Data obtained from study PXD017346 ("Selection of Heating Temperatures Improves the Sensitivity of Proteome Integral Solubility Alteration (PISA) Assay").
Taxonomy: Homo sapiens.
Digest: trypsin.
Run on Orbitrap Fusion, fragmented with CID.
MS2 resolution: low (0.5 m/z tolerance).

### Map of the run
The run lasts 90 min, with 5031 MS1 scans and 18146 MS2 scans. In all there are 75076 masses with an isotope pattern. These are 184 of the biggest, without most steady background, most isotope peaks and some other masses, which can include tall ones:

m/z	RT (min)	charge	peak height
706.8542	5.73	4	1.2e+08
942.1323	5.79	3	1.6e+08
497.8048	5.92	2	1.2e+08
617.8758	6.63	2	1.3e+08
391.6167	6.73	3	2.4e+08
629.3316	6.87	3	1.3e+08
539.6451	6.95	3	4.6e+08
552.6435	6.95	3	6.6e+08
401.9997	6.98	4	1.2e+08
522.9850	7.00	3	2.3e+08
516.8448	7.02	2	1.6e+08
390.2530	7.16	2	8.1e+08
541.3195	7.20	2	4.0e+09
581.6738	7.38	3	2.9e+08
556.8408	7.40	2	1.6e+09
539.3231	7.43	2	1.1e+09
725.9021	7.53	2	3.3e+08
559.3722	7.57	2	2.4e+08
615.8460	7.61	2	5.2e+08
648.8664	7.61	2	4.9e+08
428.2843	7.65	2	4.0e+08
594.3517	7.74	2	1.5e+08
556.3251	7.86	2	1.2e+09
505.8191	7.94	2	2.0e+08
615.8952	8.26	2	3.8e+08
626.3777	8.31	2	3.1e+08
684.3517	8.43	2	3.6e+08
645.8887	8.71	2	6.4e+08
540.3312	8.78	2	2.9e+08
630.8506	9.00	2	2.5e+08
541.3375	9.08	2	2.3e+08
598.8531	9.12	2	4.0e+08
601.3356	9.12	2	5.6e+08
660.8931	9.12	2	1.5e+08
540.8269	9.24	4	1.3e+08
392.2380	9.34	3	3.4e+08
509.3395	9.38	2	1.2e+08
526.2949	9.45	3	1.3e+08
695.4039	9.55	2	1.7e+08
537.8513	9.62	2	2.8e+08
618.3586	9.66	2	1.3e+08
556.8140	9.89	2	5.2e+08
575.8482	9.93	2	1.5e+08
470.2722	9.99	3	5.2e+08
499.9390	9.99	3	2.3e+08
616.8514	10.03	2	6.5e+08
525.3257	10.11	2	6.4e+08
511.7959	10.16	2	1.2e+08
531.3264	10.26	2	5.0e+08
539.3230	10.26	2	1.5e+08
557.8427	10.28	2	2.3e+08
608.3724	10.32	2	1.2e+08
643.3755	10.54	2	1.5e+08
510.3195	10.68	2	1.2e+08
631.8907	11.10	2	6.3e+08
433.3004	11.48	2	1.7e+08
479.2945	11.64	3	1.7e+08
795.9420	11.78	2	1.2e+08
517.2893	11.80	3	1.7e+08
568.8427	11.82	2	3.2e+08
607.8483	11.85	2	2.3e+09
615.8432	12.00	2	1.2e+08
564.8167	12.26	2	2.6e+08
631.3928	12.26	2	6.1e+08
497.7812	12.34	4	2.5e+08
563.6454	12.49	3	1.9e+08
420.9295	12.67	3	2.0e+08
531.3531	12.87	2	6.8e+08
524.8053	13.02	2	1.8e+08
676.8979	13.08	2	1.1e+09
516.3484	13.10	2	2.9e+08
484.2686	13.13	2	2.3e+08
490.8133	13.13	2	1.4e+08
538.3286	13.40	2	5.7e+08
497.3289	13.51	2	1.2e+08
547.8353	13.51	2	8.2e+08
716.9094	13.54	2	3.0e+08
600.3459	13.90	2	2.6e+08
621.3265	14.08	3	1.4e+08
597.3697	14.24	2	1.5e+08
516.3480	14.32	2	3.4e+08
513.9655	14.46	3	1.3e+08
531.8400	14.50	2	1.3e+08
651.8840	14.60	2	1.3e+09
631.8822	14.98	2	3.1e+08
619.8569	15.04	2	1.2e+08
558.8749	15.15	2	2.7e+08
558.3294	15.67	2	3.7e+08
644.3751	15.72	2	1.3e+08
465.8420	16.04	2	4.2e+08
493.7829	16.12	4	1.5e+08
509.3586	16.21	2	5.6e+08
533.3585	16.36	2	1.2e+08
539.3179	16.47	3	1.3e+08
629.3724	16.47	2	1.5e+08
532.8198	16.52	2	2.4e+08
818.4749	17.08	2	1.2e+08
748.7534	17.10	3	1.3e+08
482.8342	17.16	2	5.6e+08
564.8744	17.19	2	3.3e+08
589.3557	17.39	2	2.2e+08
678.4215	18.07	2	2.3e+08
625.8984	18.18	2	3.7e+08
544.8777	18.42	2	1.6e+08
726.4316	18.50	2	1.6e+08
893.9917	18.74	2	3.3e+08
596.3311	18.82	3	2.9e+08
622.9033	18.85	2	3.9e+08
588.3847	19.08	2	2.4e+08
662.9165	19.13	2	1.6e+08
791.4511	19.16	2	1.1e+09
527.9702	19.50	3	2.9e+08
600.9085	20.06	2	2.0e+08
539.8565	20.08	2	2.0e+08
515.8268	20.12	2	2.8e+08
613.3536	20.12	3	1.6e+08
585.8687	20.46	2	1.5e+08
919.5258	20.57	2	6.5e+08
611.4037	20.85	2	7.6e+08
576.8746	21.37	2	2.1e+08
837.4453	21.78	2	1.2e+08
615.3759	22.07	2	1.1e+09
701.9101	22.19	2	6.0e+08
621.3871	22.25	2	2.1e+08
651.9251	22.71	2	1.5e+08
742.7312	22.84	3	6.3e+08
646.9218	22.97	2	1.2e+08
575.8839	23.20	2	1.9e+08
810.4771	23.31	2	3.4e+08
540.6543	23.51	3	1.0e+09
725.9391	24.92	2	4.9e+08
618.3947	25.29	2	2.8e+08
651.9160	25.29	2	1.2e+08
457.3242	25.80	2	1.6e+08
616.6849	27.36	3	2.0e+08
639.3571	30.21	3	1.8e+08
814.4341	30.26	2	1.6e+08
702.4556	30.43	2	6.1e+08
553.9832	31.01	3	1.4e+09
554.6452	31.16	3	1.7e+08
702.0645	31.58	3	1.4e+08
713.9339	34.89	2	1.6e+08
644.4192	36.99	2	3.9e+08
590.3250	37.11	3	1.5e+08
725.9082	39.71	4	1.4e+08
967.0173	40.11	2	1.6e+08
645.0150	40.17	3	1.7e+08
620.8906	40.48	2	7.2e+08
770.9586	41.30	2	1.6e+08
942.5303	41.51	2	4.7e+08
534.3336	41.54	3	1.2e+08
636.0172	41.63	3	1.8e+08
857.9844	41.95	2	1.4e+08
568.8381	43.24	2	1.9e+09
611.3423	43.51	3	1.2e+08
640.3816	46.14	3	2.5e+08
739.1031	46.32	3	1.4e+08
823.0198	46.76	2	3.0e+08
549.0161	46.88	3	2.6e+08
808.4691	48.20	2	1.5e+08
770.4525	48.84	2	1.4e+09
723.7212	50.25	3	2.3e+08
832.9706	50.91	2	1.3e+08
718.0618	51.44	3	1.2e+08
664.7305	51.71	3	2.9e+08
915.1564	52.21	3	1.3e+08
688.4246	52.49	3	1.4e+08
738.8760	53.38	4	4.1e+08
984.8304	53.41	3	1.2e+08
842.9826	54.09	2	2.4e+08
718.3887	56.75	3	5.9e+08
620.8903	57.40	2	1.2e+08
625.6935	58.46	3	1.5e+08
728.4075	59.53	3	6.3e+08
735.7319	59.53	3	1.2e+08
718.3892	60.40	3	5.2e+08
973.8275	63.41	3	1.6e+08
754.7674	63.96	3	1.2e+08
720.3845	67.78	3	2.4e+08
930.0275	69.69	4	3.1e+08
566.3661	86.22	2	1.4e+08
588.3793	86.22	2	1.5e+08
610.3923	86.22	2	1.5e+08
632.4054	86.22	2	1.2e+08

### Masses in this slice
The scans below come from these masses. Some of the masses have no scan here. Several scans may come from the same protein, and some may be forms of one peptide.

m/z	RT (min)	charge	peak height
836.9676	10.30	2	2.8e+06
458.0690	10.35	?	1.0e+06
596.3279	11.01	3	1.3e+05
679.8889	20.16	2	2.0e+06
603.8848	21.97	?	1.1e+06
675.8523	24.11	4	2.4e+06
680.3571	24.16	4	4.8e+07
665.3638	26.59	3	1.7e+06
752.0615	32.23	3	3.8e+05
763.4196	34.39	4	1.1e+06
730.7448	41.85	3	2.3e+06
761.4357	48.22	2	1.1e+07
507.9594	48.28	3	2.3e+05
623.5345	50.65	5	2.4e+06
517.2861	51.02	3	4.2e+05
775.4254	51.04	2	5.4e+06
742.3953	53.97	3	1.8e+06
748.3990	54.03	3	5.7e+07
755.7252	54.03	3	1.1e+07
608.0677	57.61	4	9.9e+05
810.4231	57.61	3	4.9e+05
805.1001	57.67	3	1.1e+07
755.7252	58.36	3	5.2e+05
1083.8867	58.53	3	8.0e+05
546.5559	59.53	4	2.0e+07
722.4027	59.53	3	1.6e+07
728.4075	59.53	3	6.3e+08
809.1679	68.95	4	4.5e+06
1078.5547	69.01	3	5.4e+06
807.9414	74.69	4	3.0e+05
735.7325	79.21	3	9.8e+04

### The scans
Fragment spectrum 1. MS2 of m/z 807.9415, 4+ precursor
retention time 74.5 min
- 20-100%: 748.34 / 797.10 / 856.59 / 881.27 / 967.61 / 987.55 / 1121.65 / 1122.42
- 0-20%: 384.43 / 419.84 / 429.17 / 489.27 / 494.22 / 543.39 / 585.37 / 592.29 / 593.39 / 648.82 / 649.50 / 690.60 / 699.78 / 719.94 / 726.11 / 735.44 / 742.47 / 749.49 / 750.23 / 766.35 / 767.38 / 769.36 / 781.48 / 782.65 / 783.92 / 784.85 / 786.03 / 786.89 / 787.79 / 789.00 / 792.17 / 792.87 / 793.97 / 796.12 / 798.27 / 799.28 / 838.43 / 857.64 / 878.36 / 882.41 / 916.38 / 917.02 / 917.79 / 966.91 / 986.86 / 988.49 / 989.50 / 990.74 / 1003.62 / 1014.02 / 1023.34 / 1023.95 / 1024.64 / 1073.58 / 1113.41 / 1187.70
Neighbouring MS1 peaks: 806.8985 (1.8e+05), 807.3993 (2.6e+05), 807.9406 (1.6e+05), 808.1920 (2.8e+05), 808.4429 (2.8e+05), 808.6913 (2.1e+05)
First choice: [TMT6plex]-QLNLSAMPVLTAPQLIGLYIC[Carbamidomethyl]EENRR (good, 90%)
Ions assigned: 881.27 [y14 2+], 916.38 [y15 2+], 966.91 [y16 2+], 1023.95 [y17 2+], 1073.58 [y18 2+], 1121.65 [y19 2+], 748.34 [y19 3+], 792.17 [y20 3+], 585.37 [b3], 856.59 [b6], 987.55 [b7], 592.29 [b9 2+], 1122.42 [y8-NH3], 857.64 [b6 13C], 988.49 [b7 13C]

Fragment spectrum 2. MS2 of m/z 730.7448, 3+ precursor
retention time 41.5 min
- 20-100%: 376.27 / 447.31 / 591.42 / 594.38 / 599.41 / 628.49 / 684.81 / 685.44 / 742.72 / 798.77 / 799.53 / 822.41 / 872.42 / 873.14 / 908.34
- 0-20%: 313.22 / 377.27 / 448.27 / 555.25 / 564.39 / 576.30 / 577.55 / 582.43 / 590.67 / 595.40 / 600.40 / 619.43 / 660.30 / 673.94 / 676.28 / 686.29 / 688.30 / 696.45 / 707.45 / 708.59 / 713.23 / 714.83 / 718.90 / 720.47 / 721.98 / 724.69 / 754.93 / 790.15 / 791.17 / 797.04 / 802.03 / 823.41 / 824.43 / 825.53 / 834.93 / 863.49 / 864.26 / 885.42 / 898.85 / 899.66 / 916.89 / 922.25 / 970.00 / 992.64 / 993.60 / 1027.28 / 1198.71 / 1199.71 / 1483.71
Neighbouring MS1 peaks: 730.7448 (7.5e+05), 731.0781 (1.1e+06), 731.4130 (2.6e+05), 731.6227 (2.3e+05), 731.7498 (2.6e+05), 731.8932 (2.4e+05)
First choice: [TMT6plex]-AALNPESNTAGLDIFAK[TMT6plex] (firm, 99%)
Ions assigned: 376.27 [y1], 447.31 [y2], 594.38 [y3], 707.45 [y4], 822.41 [y5], 992.64 [y7], 599.41 [b4], 696.45 [b5], 825.53 [b6], 564.39 [b9 2+], 1198.71 [b10], 628.49 [b11 2+], 684.81 [b12 2+], 1483.71 [b13], 742.72 [b13 2+], 798.77 [b14 2+], 872.42 [b15 2+], 908.34 [b16 2+], 576.30 [y3-H2O], 582.43 [b4-NH3], 555.25 [b9-H2O 2+], 590.67 [b10-H2O 2+], 619.43 [b11-H2O 2+], 790.15 [b14-H2O 2+], 863.49 [b15-H2O 2+], 377.27 [y1 13C], 448.27 [y2 13C], 595.40 [y3 13C], 600.40 [b4 13C], 823.41 [y5 13C], 993.60 [y7 13C], 1199.71 [b10 13C]

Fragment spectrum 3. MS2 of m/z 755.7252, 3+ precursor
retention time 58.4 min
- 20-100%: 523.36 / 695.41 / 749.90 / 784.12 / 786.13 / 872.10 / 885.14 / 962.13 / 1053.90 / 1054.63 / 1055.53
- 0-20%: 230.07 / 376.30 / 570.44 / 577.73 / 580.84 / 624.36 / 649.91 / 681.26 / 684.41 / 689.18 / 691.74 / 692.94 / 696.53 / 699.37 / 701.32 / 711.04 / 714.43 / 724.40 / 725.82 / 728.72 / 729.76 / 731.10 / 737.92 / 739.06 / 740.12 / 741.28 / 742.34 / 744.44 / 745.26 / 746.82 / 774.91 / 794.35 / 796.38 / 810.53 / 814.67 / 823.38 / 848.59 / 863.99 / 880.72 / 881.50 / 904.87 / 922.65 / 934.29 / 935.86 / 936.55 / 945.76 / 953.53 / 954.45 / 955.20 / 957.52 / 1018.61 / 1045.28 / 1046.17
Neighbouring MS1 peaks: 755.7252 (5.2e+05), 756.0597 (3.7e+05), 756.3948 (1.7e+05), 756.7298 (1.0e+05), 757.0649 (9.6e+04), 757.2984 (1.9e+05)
First choice: unknown

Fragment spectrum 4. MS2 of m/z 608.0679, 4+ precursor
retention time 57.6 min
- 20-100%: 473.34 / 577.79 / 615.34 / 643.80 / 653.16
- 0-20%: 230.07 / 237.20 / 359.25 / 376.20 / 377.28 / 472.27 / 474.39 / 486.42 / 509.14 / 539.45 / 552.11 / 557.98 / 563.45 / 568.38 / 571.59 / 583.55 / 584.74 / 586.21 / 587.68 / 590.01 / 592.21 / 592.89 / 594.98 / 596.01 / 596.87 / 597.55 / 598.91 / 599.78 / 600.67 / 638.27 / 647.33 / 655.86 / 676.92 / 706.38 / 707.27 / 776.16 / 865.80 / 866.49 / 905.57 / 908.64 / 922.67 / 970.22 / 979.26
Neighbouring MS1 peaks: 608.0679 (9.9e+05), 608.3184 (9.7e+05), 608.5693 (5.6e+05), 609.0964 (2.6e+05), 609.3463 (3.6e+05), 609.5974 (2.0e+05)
First choice: [TMT6plex]-FLDGNELTLADC[Carbamidomethyl]NLLPK[TMT6plex] + a calcium ion in place of two protons (+37.947 Da) (site open) (good, 90%)
Ions assigned: 376.20 [y1], 473.34 [y2], 237.20 [y2 2+], 586.21 [y3], 599.78 [y8 2+], 706.38 [y10 2+], 905.57 [b6], 865.80 [b13 2+], 922.67 [b14 2+], 979.26 [b15 2+], 568.38 [y3-H2O], 643.80 [b10-H2O 2+], 474.39 [y2 13C]

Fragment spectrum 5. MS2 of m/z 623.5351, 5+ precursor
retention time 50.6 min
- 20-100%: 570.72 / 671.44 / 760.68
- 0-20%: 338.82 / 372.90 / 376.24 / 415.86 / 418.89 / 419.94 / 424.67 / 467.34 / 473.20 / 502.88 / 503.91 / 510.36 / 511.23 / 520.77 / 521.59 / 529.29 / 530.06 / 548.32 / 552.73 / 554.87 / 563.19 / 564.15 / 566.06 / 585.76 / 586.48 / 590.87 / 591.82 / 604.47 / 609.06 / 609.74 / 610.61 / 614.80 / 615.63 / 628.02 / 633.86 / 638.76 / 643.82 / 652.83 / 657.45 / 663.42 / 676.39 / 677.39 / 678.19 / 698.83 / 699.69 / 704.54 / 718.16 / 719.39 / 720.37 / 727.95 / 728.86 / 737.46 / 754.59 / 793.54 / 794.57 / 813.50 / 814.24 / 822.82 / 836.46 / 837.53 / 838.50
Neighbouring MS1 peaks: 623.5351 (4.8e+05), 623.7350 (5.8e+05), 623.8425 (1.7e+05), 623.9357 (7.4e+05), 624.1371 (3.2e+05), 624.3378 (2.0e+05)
First choice: [TMT6plex]-FSVIC[Carbamidomethyl]PAVLQQLNFHPC[Carbamidomethyl]EDRPK[TMT6plex] (firm, 99%)
Ions assigned: 473.20 [y2], 671.44 [y14 3+], 563.19 [b3], 676.39 [b4], 836.46 [b5], 418.89 [b5 2+], 564.15 [b3 13C], 677.39 [b4 13C], 837.53 [b5 13C]

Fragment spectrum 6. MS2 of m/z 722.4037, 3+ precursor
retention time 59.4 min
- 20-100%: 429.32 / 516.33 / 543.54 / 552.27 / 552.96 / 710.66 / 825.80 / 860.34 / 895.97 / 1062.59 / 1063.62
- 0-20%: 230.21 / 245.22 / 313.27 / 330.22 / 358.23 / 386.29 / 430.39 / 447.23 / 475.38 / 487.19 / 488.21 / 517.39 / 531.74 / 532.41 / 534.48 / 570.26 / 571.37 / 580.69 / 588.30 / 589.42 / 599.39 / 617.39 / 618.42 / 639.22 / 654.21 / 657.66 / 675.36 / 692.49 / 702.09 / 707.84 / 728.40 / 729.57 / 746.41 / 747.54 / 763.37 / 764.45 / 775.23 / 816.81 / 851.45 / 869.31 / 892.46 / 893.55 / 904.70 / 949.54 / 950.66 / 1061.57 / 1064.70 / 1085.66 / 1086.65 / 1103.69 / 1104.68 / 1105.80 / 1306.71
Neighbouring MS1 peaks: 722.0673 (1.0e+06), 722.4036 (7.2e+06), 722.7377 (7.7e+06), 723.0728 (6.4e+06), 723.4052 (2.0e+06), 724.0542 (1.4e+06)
First choice: no confident match

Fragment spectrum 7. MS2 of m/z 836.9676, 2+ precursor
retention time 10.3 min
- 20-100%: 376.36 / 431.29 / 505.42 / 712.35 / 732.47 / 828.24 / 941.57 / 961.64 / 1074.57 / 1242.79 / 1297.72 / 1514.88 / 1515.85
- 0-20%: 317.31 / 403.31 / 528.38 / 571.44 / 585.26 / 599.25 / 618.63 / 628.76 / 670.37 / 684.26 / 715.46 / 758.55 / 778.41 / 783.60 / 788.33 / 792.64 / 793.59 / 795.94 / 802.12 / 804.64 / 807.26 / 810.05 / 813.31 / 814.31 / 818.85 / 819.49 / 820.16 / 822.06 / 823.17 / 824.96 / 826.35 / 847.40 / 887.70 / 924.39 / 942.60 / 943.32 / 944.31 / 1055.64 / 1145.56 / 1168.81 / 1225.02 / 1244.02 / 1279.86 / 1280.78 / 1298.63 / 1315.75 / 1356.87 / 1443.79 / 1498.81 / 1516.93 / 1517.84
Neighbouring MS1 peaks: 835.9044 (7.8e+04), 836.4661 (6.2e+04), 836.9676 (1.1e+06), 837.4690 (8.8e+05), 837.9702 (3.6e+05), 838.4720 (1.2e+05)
First choice: [TMT6plex]-SNPALNDNLEK[TMT6plex] (firm, 99%)
Ions assigned: 376.36 [y1], 505.42 [y2], 618.63 [y3], 732.47 [y4], 847.40 [y5], 961.64 [y6], 1074.57 [y7], 1242.79 [y9], 1356.87 [y10], 317.31 [b1], 431.29 [b2], 528.38 [b3], 599.25 [b4], 712.35 [b5], 941.57 [b7], 1055.64 [b8], 1168.81 [b9], 1297.72 [b10], 715.46 [y4-NH3], 1279.86 [b10-H2O], 1280.78 [b10-NH3], 403.31 [a2], 571.44 [a4], 828.24 [prec-H2O 2+], 942.60 [b7 13C], 1298.63 [b10 13C]

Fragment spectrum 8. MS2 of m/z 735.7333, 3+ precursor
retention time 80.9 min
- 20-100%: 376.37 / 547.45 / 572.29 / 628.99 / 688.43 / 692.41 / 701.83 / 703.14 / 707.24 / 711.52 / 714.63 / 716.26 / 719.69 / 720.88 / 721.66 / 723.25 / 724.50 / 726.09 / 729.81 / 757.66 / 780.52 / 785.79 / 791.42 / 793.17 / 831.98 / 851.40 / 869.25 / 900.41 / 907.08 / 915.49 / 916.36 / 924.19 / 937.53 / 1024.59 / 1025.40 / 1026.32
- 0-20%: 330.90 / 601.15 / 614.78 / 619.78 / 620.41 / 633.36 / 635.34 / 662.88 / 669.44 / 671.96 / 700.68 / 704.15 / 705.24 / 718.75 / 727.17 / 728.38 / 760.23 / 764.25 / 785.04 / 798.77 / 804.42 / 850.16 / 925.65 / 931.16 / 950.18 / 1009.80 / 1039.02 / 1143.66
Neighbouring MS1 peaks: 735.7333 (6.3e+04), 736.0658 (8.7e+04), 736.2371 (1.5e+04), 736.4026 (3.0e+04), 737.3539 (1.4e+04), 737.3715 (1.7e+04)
First choice: no reliable match

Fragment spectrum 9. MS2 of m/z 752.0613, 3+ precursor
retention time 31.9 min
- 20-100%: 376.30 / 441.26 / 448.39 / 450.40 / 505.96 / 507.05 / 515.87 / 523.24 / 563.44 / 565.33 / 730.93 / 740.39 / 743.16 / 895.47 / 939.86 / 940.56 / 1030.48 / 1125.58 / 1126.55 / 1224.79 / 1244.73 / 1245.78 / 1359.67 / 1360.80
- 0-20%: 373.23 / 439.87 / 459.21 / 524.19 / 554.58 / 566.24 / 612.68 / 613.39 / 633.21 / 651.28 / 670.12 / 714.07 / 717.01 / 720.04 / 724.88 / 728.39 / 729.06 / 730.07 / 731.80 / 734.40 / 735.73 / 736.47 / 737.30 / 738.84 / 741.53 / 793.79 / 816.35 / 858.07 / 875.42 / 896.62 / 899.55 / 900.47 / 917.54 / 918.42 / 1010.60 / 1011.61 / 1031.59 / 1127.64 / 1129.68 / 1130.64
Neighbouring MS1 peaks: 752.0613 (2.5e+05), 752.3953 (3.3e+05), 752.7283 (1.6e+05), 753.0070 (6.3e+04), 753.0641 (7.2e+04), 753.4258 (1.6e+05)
First choice: [TMT6plex]-VQEETTLVDDPFQM[Oxidation]K[TMT6plex] (firm, 99%)
Ions assigned: 376.30 [y1], 523.24 [y2], 651.28 [y3], 895.47 [y5], 448.39 [y5 2+], 1010.60 [y6], 505.96 [y6 2+], 1125.58 [y7], 563.44 [y7 2+], 1224.79 [y8], 612.68 [y8 2+], 816.35 [b5], 917.54 [b6], 1030.48 [b7], 515.87 [b7 2+], 1129.68 [b8], 565.33 [b8 2+], 1244.73 [b9], 1359.67 [b10], 729.06 [b11 2+], 939.86 [b14 2+], 633.21 [y3-H2O], 507.05 [b7-H2O 2+], 720.04 [y10 2+ or b11-H2O 2+], 899.55 [y13 2+ or b6-H2O], 524.19 [y2 13C], 896.62 [y5 13C], 918.42 [b6 13C], 1011.61 [y6 13C], 1031.59 [b7 13C], 1126.55 [y7 13C], 1130.64 [b8 13C], 1245.78 [b9 13C], 1360.80 [b10 13C]

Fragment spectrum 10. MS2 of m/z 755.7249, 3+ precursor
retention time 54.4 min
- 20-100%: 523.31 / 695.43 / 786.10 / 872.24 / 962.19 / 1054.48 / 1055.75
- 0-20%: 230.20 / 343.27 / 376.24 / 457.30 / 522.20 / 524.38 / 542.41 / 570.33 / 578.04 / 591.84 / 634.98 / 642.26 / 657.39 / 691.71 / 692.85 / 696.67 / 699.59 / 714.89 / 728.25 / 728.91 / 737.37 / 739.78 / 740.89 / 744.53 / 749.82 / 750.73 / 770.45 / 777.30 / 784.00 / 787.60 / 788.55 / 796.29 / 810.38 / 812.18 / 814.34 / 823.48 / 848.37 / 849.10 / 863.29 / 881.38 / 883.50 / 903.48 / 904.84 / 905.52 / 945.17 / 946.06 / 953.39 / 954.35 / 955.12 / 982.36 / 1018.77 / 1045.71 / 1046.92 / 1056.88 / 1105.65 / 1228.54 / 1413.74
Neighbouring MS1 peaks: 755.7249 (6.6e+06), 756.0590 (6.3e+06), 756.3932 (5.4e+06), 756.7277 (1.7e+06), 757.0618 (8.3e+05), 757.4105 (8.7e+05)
First choice: [TMT6plex]-LNLEAINYMAADGDFK[TMT6plex], carrying a sodium ion in place of a proton (+21.982 Da) at an undetermined site (good, 90%)
Ions assigned: 376.24 [y1], 523.31 [y2], 695.43 [y4], 903.48 [y6], 1105.65 [y8], 634.98 [y9 2+], 784.00 [y12 2+], 848.37 [y13 2+], 904.84 [y14 2+], 962.19 [y15 2+], 343.27 [b1], 457.30 [b2], 570.33 [b3], 699.59 [b4], 770.45 [b5], 883.50 [b6], 786.10 [b12 2+], 872.24 [b14 2+], 542.41 [a3], 749.82 [prec-H2O 3+], 524.38 [y2 13C]

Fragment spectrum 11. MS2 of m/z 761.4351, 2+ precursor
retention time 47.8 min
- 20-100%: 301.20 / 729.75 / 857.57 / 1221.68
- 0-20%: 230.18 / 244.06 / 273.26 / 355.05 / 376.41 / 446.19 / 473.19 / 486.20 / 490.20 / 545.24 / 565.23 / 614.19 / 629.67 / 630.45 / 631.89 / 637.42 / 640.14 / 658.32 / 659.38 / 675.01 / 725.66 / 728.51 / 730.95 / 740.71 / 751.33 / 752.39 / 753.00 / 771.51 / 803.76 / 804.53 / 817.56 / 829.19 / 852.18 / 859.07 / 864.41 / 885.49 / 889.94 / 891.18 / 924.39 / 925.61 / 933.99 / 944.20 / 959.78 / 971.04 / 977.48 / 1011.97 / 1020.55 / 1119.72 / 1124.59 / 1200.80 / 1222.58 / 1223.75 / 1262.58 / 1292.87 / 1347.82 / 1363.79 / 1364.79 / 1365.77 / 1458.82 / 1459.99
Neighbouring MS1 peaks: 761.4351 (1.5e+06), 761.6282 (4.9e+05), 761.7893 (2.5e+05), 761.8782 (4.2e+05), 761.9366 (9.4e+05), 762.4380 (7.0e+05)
First choice: [TMT6plex]-APFLLNFSVER (firm, 99%)
Ions assigned: 490.20 [y4], 637.42 [y5], 751.33 [y6], 864.41 [y7], 977.48 [y8], 1124.59 [y9], 1221.68 [y10], 301.20 [b1], 545.24 [b3], 658.32 [b4], 771.51 [b5], 885.49 [b6], 1119.72 [b8], 1347.82 [b10], 473.19 [y4-NH3], 273.26 [a1], 857.57 [a6], 659.38 [b4 13C], 1222.58 [y10 13C]

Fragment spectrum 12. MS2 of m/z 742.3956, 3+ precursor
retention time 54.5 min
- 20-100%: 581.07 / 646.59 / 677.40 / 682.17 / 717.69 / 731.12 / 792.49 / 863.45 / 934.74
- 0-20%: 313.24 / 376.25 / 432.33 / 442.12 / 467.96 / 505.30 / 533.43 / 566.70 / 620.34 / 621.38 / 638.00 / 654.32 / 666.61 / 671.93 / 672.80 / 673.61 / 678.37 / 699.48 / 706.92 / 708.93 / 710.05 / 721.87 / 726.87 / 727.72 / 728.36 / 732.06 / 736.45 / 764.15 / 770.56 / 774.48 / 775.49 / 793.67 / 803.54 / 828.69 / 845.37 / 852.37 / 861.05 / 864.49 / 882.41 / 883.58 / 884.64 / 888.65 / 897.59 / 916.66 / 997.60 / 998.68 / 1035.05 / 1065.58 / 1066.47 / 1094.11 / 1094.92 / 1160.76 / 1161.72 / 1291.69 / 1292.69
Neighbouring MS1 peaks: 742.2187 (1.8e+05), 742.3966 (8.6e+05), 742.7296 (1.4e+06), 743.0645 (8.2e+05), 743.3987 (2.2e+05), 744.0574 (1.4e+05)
Relative to scan 10, this peptide measures about 39.99 Da lighter. Shared peaks include that scan's b4, b5, b6 and y1. Moved by the same mass: scan 10's y6 to 863.45, y8 to 1065.58.
First choice: [TMT6plex]-LNLEAINYMAADGD[Dehydrated]FK[TMT6plex] (fair, 70%); or [TMT6plex]-LNLEAINYMAAD[Dehydrated]GDFK[TMT6plex] (speculative, 10%); or none of these (speculative, 20%)
Ions assigned for the first candidate: 376.25 [y1], 620.34 [y3], 677.40 [y4], 792.49 [y5], 863.45 [y6], 432.33 [y6 2+], 1065.58 [y8], 533.43 [y8 2+], 671.93 [y10 2+], 728.36 [y11 2+], 699.48 [b4], 770.56 [b5], 883.58 [b6], 997.60 [b7], 1160.76 [b8], 581.07 [b8 2+], 1291.69 [b9], 646.59 [b9 2+], 682.17 [b10 2+], 717.69 [b11 2+], 803.54 [b13 2+], 774.48 [y5-H2O], 845.37 [y6-H2O], 621.38 [y3 13C], 678.37 [y4 13C], 793.67 [y5 13C], 864.49 [y6 13C], 884.64 [b6 13C], 1161.72 [b8 13C], 1292.69 [b9 13C]

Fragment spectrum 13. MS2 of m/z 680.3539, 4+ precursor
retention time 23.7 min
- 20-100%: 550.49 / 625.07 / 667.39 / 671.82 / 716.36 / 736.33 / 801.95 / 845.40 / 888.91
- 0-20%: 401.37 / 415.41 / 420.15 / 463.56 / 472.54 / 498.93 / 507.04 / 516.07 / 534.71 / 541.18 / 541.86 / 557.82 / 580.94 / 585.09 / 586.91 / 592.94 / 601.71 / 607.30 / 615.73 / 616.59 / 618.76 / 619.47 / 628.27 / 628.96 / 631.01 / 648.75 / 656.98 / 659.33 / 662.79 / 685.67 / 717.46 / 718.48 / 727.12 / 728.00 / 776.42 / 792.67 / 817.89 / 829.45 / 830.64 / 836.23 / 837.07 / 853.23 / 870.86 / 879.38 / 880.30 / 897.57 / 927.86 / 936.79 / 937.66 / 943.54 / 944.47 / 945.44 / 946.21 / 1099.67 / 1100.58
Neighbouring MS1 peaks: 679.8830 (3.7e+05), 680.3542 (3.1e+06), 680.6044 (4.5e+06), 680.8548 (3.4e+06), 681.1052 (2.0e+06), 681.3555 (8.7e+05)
First choice: [TMT6plex]-LEEDINSSMTNSTAASRPPVTLR (firm, 99%)
Ions assigned: 736.33 [y14 2+], 845.40 [y16 2+], 945.44 [y18 2+], 631.01 [y18 3+], 716.36 [b4], 829.45 [b5], 415.41 [b5 2+], 943.54 [b6], 516.07 [b7 2+], 836.23 [y16-H2O 2+], 534.71 [y15 3+ or y10 2+], 717.46 [b4 13C], 830.64 [b5 13C], 944.47 [b6 13C]

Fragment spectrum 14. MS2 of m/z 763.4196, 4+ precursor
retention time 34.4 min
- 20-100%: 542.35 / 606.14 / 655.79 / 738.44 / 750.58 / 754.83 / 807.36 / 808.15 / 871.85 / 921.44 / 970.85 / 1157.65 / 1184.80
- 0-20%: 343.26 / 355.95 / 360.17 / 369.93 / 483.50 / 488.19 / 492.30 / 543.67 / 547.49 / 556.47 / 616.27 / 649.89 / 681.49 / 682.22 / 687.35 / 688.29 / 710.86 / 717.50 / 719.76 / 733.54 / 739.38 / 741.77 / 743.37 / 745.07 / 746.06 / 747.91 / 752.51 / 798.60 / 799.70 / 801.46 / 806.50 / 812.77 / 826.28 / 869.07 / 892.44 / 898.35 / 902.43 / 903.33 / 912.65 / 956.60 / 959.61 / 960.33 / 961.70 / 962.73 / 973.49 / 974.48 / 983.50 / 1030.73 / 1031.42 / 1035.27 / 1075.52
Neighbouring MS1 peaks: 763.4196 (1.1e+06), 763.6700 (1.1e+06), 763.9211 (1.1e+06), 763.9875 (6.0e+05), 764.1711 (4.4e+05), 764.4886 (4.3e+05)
First choice: [TMT6plex]-LAQPVSGTQVVQGQIQTLATNAQQGQR (firm, 99%)
Ions assigned: 360.17 [y3], 488.19 [y4], 616.27 [y5], 687.35 [y6], 801.46 [y7], 902.43 [y8], 973.49 [y9], 807.36 [y15 2+], 871.85 [y16 2+], 921.44 [y17 2+], 970.85 [y18 2+], 343.26 [b1], 542.35 [b3], 738.44 [b5], 492.30 [b8 2+], 606.14 [b10 2+], 747.91 [b13 2+], 798.60 [y15-H2O 2+], 961.70 [y18-H2O 2+], 1030.73 [b18-H2O 2+], 983.50 [b8 or b17 2+], 688.29 [y6 13C], 739.38 [b5 13C], 974.48 [y9 13C]

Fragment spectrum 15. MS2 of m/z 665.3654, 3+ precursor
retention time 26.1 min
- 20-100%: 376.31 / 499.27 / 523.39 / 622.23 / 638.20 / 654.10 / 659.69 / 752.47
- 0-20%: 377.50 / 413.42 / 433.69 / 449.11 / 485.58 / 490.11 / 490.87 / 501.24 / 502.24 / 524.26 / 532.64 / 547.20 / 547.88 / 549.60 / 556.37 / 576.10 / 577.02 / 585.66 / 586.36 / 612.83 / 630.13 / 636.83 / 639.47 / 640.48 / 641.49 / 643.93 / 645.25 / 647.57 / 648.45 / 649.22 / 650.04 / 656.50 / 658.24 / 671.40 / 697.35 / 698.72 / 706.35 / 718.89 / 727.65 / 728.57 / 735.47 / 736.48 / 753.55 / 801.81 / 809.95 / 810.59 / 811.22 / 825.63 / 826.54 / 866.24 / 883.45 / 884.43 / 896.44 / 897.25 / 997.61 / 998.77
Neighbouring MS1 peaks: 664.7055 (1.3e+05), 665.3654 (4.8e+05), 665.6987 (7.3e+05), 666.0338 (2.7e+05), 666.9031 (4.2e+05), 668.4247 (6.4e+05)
First choice: [TMT6plex]-IGTPVQATNMNDFK[TMT6plex] (firm, 99%)
Ions assigned: 376.31 [y1], 523.39 [y2], 752.47 [y4], 883.45 [y5], 501.24 [b3], 697.35 [b5], 825.63 [b6], 449.11 [b7 2+], 556.37 [b9 2+], 622.23 [b10 2+], 736.48 [b12 2+], 809.95 [b13 2+], 499.27 [b8 2+ or y6 2+], 997.61 [b8 or y6], 659.69 [prec-H2O 3+], 377.50 [y1 13C], 502.24 [b3 13C], 524.26 [y2 13C], 753.55 [y4 13C], 884.43 [y5 13C]

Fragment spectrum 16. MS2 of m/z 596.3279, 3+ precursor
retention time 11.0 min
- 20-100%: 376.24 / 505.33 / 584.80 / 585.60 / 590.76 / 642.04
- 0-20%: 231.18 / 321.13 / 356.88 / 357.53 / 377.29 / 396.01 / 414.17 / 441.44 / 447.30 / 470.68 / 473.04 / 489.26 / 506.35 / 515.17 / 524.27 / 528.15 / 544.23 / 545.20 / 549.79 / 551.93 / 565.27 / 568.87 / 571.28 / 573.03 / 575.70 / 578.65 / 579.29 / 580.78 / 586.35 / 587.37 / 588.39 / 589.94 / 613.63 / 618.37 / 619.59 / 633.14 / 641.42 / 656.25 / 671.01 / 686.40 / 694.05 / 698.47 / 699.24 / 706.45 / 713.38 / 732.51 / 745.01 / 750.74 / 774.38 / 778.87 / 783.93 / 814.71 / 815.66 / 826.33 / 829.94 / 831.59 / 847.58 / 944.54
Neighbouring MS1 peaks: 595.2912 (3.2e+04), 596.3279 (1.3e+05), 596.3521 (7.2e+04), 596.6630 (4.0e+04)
Relative to scan 7, the neutral mass is about 114.04 Da heavier. The peaks in common include scan 7's y1, y2, y3, y4 and y5. Shifted by that mass: that scan's b2 to 545.20 (b3 here), b4 to 713.38 (b5 here).
First choice: [TMT6plex]-NSNPALNDNLEK[TMT6plex] (firm, 99%)
Ions assigned: 376.24 [y1], 505.33 [y2], 618.37 [y3], 732.51 [y4], 847.58 [y5], 545.20 [b3], 713.38 [b5], 584.80 [b9 2+], 642.04 [b10 2+], 706.45 [b11 2+], 414.17 [b2-NH3 or b6 2+], 528.15 [b8 2+ or b3-NH3], 377.29 [y1 13C], 506.35 [y2 13C]

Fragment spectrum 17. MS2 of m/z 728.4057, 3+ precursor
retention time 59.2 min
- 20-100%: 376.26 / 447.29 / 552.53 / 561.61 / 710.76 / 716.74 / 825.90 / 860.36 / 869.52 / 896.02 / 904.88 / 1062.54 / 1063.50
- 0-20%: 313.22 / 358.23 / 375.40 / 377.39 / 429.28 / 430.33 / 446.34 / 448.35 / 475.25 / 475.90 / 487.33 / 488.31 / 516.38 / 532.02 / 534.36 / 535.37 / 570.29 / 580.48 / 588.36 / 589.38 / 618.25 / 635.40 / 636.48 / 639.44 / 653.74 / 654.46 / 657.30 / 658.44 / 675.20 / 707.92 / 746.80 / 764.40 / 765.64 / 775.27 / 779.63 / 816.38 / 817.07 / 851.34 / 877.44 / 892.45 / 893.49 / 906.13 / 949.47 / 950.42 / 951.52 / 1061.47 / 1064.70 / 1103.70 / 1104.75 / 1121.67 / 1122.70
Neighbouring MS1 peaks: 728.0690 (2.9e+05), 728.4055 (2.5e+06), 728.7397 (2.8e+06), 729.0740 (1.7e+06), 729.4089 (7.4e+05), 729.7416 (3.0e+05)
First choice: [TMT6plex]-EFADSLGIPFLETSAK[TMT6plex] (firm, 99%)
Ions assigned: 376.26 [y1], 447.29 [y2], 534.36 [y3], 635.40 [y4], 764.40 [y5], 877.44 [y6], 1121.67 [y8], 561.61 [y8 2+], 892.45 [b6], 949.47 [b7], 1062.54 [b8], 532.02 [b8 2+], 580.48 [b9 2+], 710.76 [b11 2+], 775.27 [b12 2+], 825.90 [b13 2+], 358.23 [y1-H2O], 429.28 [y2-H2O], 516.38 [y3-H2O], 552.53 [y8-H2O 2+], 816.38 [b13-H2O 2+], 377.39 [y1 13C], 448.35 [y2 13C], 535.37 [y3 13C], 636.48 [y4 13C], 893.49 [b6 13C], 950.42 [b7 13C], 1063.50 [b8 13C], 1122.70 [y8 13C]

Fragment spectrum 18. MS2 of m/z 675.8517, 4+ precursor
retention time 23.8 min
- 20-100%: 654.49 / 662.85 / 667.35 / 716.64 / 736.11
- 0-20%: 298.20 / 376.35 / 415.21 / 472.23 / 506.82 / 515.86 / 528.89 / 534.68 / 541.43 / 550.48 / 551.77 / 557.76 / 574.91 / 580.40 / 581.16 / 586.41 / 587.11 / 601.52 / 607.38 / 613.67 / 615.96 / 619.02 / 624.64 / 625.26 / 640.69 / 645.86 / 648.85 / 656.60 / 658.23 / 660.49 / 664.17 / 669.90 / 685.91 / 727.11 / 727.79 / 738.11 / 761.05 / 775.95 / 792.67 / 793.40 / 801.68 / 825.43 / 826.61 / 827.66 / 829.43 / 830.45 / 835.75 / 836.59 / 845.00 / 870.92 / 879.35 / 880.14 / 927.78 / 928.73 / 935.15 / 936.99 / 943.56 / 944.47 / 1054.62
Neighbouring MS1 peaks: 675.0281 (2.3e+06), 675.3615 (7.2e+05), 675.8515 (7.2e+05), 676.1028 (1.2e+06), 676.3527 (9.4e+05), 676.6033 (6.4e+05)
First choice: [TMT6plex]-LEEDINSSMTNSTAASRPPVT[Dehydrated]LR (speculative, 20%); or [TMT6plex]-LEEDINSSMTNST[Dehydrated]AASRPPVTLR (speculative, 5%); or none of these (fair, 75%)
Ions assigned for the first candidate: 727.11 [y14 2+], 792.67 [y15 2+], 472.23 [b2], 829.43 [b5], 943.56 [b6], 515.86 [b7 2+], 667.35 [y13-H2O 2+], 927.78 [y18-H2O 2+], 550.48 [y5-NH3 or b8-H2O 2+], 870.92 [y17-NH3 2+ or y17-H2O 2+], 830.45 [b5 13C], 944.47 [b6 13C]

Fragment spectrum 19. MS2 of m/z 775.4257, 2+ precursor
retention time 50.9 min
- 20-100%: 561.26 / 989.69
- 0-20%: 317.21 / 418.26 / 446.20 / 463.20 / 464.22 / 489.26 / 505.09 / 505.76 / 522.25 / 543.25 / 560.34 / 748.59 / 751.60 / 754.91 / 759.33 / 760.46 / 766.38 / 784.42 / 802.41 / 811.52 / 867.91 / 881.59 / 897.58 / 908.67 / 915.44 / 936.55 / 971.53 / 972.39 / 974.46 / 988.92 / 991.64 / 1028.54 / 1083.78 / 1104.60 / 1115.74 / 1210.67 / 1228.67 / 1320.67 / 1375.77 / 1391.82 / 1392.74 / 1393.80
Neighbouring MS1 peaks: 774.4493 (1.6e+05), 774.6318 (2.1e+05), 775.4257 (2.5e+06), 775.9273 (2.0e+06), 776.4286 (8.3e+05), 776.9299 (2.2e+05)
First choice: [TMT6plex]-SEDPGSLLSLFR (firm, 99%)
Ions assigned: 989.69 [y9], 1104.60 [y10], 317.21 [b1], 446.20 [b2], 561.26 [b3], 802.41 [b6], 915.44 [b7], 1028.54 [b8], 1228.67 [b10], 1375.77 [b11], 766.38 [prec-H2O 2+]

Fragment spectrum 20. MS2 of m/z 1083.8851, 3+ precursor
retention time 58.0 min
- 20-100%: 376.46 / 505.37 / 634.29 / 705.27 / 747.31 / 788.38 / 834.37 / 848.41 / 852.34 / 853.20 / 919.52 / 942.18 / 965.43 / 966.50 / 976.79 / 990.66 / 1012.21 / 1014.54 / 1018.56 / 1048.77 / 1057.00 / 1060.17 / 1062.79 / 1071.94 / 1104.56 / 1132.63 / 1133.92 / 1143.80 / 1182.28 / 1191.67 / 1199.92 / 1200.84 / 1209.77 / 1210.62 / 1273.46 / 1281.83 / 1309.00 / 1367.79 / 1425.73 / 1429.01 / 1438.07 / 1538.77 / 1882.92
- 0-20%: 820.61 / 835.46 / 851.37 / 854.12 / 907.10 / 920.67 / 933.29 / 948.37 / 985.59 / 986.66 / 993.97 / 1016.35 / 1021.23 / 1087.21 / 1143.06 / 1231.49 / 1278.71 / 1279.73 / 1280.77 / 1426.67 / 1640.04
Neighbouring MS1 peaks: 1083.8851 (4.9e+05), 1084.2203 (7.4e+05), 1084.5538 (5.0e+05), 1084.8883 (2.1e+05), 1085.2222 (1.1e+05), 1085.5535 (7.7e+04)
First choice: [TMT6plex]-PYGTVTAANSSFLTDGASAMLIM[Oxidation]AEEK[TMT6plex] (good, 95%)
Ions assigned: 376.46 [y1], 505.37 [y2], 634.29 [y3], 705.27 [y4], 852.34 [y5], 965.43 [y6], 1209.77 [y8], 1367.79 [y10], 986.66 [y16 2+], 747.31 [b5], 848.41 [b6], 919.52 [b7], 990.66 [b8], 1104.56 [b9], 1191.67 [b10], 1278.71 [b11], 1425.73 [b12], 1538.77 [b13], 1640.04 [b14], 820.61 [b14 2+], 1882.92 [b17], 942.18 [b17 2+], 985.59 [b18 2+], 1143.06 [b21 2+], 1199.92 [b22 2+], 1273.46 [b23 2+], 1309.00 [b24 2+], 1438.07 [b26 2+], 834.37 [y5-H2O], 1012.21 [b19-H2O 2+], 1021.23 [b19 2+ or y17-H2O 2+], 853.20 [y5 13C], 920.67 [b7 13C], 966.50 [y6 13C], 1210.62 [y8 13C], 1426.67 [b12 13C]

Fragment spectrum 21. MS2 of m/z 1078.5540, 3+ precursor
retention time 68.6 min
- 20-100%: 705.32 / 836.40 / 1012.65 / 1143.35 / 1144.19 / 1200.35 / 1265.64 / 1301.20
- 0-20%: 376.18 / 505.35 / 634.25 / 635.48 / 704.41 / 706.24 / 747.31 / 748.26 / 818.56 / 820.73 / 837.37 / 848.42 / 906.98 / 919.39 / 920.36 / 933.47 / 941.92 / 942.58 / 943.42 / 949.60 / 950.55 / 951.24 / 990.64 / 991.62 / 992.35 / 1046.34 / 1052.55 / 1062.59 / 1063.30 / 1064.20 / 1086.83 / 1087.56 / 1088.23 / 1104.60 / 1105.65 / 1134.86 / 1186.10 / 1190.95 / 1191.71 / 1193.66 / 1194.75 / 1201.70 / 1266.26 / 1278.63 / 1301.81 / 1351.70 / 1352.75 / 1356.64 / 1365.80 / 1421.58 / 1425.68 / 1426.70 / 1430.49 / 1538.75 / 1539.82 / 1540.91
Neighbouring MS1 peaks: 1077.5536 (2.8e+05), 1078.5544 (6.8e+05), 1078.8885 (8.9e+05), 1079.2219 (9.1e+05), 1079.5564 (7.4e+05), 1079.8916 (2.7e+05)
Compared with scan 20, the neutral mass is about 15.99 Da lighter. Recurring here: that scan's b12, b13, b17 2+, b21 2+, y1, y2, y3 and y4. Shifted by that mass: that scan's y5 to 836.40, y6 to 949.60, y10 to 1351.70.
First choice: [TMT6plex]-PYGTVTAANSSFLTDGASAMLIMAEEK[TMT6plex] (firm, 99%)
Ions assigned: 376.18 [y1], 505.35 [y2], 634.25 [y3], 705.32 [y4], 836.40 [y5], 949.60 [y6], 1062.59 [y7], 1351.70 [y10], 747.31 [b5], 919.39 [b7], 990.64 [b8], 1104.60 [b9], 1191.71 [b10], 1278.63 [b11], 1425.68 [b12], 1538.75 [b13], 941.92 [b17 2+], 1086.83 [b20 2+], 1143.35 [b21 2+], 1087.56 [b9-NH3], 706.24 [y4 13C], 837.37 [y5 13C], 950.55 [y6 13C], 1105.65 [b9 13C], 1426.70 [b12 13C], 1539.82 [b13 13C]

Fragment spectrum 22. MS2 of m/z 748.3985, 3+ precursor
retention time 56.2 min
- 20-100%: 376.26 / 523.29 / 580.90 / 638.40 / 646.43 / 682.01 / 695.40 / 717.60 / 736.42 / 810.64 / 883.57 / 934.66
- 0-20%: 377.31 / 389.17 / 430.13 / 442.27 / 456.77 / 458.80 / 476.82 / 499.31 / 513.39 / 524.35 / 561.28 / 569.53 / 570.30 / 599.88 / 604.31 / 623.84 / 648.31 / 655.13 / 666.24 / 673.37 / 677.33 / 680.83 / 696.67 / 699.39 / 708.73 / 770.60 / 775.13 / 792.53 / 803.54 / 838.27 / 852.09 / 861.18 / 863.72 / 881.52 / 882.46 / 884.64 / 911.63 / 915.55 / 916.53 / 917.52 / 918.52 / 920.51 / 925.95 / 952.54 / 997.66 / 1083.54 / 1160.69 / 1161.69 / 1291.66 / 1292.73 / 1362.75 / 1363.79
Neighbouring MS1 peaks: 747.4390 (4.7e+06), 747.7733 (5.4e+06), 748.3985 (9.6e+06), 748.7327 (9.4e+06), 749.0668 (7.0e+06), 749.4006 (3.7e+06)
Against scan 10, the neutral mass is about 21.98 Da lighter. The peaks in common include that scan's b4, b5, b6, y1, y2 and y4. Moved by the same mass, divided by the ion's charge: that scan's b12 2+ to 775.13, b14 2+ to 861.18, y6 to 881.52, y8 to 1083.54, y9 2+ to 623.84.
First choice: [TMT6plex]-LNLEAINYMAADGDFK[TMT6plex] (firm, 99%)
Ions assigned: 376.26 [y1], 523.29 [y2], 638.40 [y3], 695.40 [y4], 810.64 [y5], 881.52 [y6], 952.54 [y7], 476.82 [y7 2+], 1083.54 [y8], 623.84 [y9 2+], 680.83 [y10 2+], 699.39 [b4], 770.60 [b5], 883.57 [b6], 997.66 [b7], 1160.69 [b8], 580.90 [b8 2+], 1291.66 [b9], 646.43 [b9 2+], 1362.75 [b10], 682.01 [b10 2+], 717.60 [b11 2+], 775.13 [b12 2+], 803.54 [b13 2+], 861.18 [b14 2+], 934.66 [b15 2+], 677.33 [y4-H2O], 792.53 [y5-H2O], 852.09 [b14-H2O 2+], 377.31 [y1 13C], 524.35 [y2 13C], 882.46 [y6 13C], 884.64 [b6 13C], 1161.69 [b8 13C], 1292.73 [b9 13C], 1363.79 [b10 13C]

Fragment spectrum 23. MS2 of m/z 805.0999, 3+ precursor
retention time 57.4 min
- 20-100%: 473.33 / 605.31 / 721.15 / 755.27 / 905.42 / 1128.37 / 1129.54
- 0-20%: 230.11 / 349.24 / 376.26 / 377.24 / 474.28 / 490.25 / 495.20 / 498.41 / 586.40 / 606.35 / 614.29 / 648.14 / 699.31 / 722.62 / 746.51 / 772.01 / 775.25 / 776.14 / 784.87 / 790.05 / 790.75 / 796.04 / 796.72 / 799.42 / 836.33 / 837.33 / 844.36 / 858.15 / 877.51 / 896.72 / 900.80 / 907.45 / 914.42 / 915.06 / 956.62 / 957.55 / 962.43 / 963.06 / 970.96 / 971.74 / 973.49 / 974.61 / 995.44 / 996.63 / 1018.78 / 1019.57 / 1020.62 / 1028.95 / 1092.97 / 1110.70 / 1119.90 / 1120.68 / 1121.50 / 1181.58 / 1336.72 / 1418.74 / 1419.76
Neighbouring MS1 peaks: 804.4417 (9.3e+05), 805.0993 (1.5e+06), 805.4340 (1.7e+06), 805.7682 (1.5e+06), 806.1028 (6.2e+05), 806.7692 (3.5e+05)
First choice: not identified

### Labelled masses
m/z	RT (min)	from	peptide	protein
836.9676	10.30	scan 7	[TMT6plex]-SNPALNDNLEK[TMT6plex]	CLIC1
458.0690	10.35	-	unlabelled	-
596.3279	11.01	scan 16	[TMT6plex]-NSNPALNDNLEK[TMT6plex]	CLIC1
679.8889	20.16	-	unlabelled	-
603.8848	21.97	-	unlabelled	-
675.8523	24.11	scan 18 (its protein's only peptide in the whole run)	[TMT6plex]-LEEDINSSMTNSTAASRPPVT[Dehydrated]LR (only a guess)	PCBP1, if the peptide is right (rests on one peptide)
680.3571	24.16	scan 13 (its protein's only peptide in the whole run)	[TMT6plex]-LEEDINSSMTNSTAASRPPVTLR	PCBP1 (rests on one peptide)
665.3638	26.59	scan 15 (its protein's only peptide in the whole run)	[TMT6plex]-IGTPVQATNMNDFK[TMT6plex]	TXNL1 (rests on one peptide)
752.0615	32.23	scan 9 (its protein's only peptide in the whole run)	[TMT6plex]-VQEETTLVDDPFQM[Oxidation]K[TMT6plex]	C9orf78 (rests on one peptide)
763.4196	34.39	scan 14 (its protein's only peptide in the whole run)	[TMT6plex]-LAQPVSGTQVVQGQIQTLATNAQQGQR	NFYC (rests on one peptide)
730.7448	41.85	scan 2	[TMT6plex]-AALNPESNTAGLDIFAK[TMT6plex]	CLIC1
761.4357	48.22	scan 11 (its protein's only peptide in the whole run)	[TMT6plex]-APFLLNFSVER	MTERF3 (rests on one peptide)
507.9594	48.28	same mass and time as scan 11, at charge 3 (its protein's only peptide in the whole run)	[TMT6plex]-APFLLNFSVER	MTERF3 (rests on one peptide)
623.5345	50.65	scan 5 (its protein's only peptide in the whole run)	[TMT6plex]-FSVIC[Carbamidomethyl]PAVLQQLNFHPC[Carbamidomethyl]EDRPK[TMT6plex]	SLC39A8 (rests on one peptide)
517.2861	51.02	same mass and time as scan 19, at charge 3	[TMT6plex]-SEDPGSLLSLFR	SLC3A2
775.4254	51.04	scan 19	[TMT6plex]-SEDPGSLLSLFR	SLC3A2
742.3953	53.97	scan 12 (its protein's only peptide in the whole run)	[TMT6plex]-LNLEAINYMAADGD[Dehydrated]FK[TMT6plex] (uncertain)	LGALS1, if the peptide is right (rests on one peptide)
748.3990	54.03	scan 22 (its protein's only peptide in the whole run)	[TMT6plex]-LNLEAINYMAADGDFK[TMT6plex]	LGALS1 (rests on one peptide)
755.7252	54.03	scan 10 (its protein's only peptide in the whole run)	[TMT6plex]-LNLEAINYMAADGDFK[TMT6plex] + a sodium ion in place of a proton (+21.982 Da) (site open)	LGALS1 (rests on one peptide)
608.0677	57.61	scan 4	[TMT6plex]-FLDGNELTLADC[Carbamidomethyl]NLLPK[TMT6plex] with a calcium ion in place of two protons (+37.947 Da); the site is not settled	CLIC1
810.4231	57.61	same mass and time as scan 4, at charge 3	[TMT6plex]-FLDGNELTLADC[Carbamidomethyl]NLLPK[TMT6plex] + a calcium ion in place of two protons (+37.947 Da) (site open)	CLIC1
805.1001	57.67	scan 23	unlabelled	-
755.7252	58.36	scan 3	unlabelled	-
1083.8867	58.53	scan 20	[TMT6plex]-PYGTVTAANSSFLTDGASAMLIM[Oxidation]AEEK[TMT6plex]	HADHB
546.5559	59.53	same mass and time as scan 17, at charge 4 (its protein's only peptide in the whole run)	[TMT6plex]-EFADSLGIPFLETSAK[TMT6plex]	RAB1A (or a close relative) (rests on one peptide)
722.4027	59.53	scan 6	unlabelled	-
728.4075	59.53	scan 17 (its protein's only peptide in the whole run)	[TMT6plex]-EFADSLGIPFLETSAK[TMT6plex]	RAB1A (or a close relative) (rests on one peptide)
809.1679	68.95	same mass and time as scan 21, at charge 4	[TMT6plex]-PYGTVTAANSSFLTDGASAMLIMAEEK[TMT6plex]	HADHB
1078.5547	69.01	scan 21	[TMT6plex]-PYGTVTAANSSFLTDGASAMLIMAEEK[TMT6plex]	HADHB
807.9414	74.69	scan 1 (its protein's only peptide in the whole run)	[TMT6plex]-QLNLSAMPVLTAPQLIGLYIC[Carbamidomethyl]EENRR	NUP133 (rests on one peptide)
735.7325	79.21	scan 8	unlabelled	-

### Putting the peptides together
- Scans 2, 4, 7 and 16: 4 peptides of Chloride intracellular channel protein 1 (CLIC1, O00299). These scans cover residues 97-113, 120-131 and 167-183 of its 241 residues.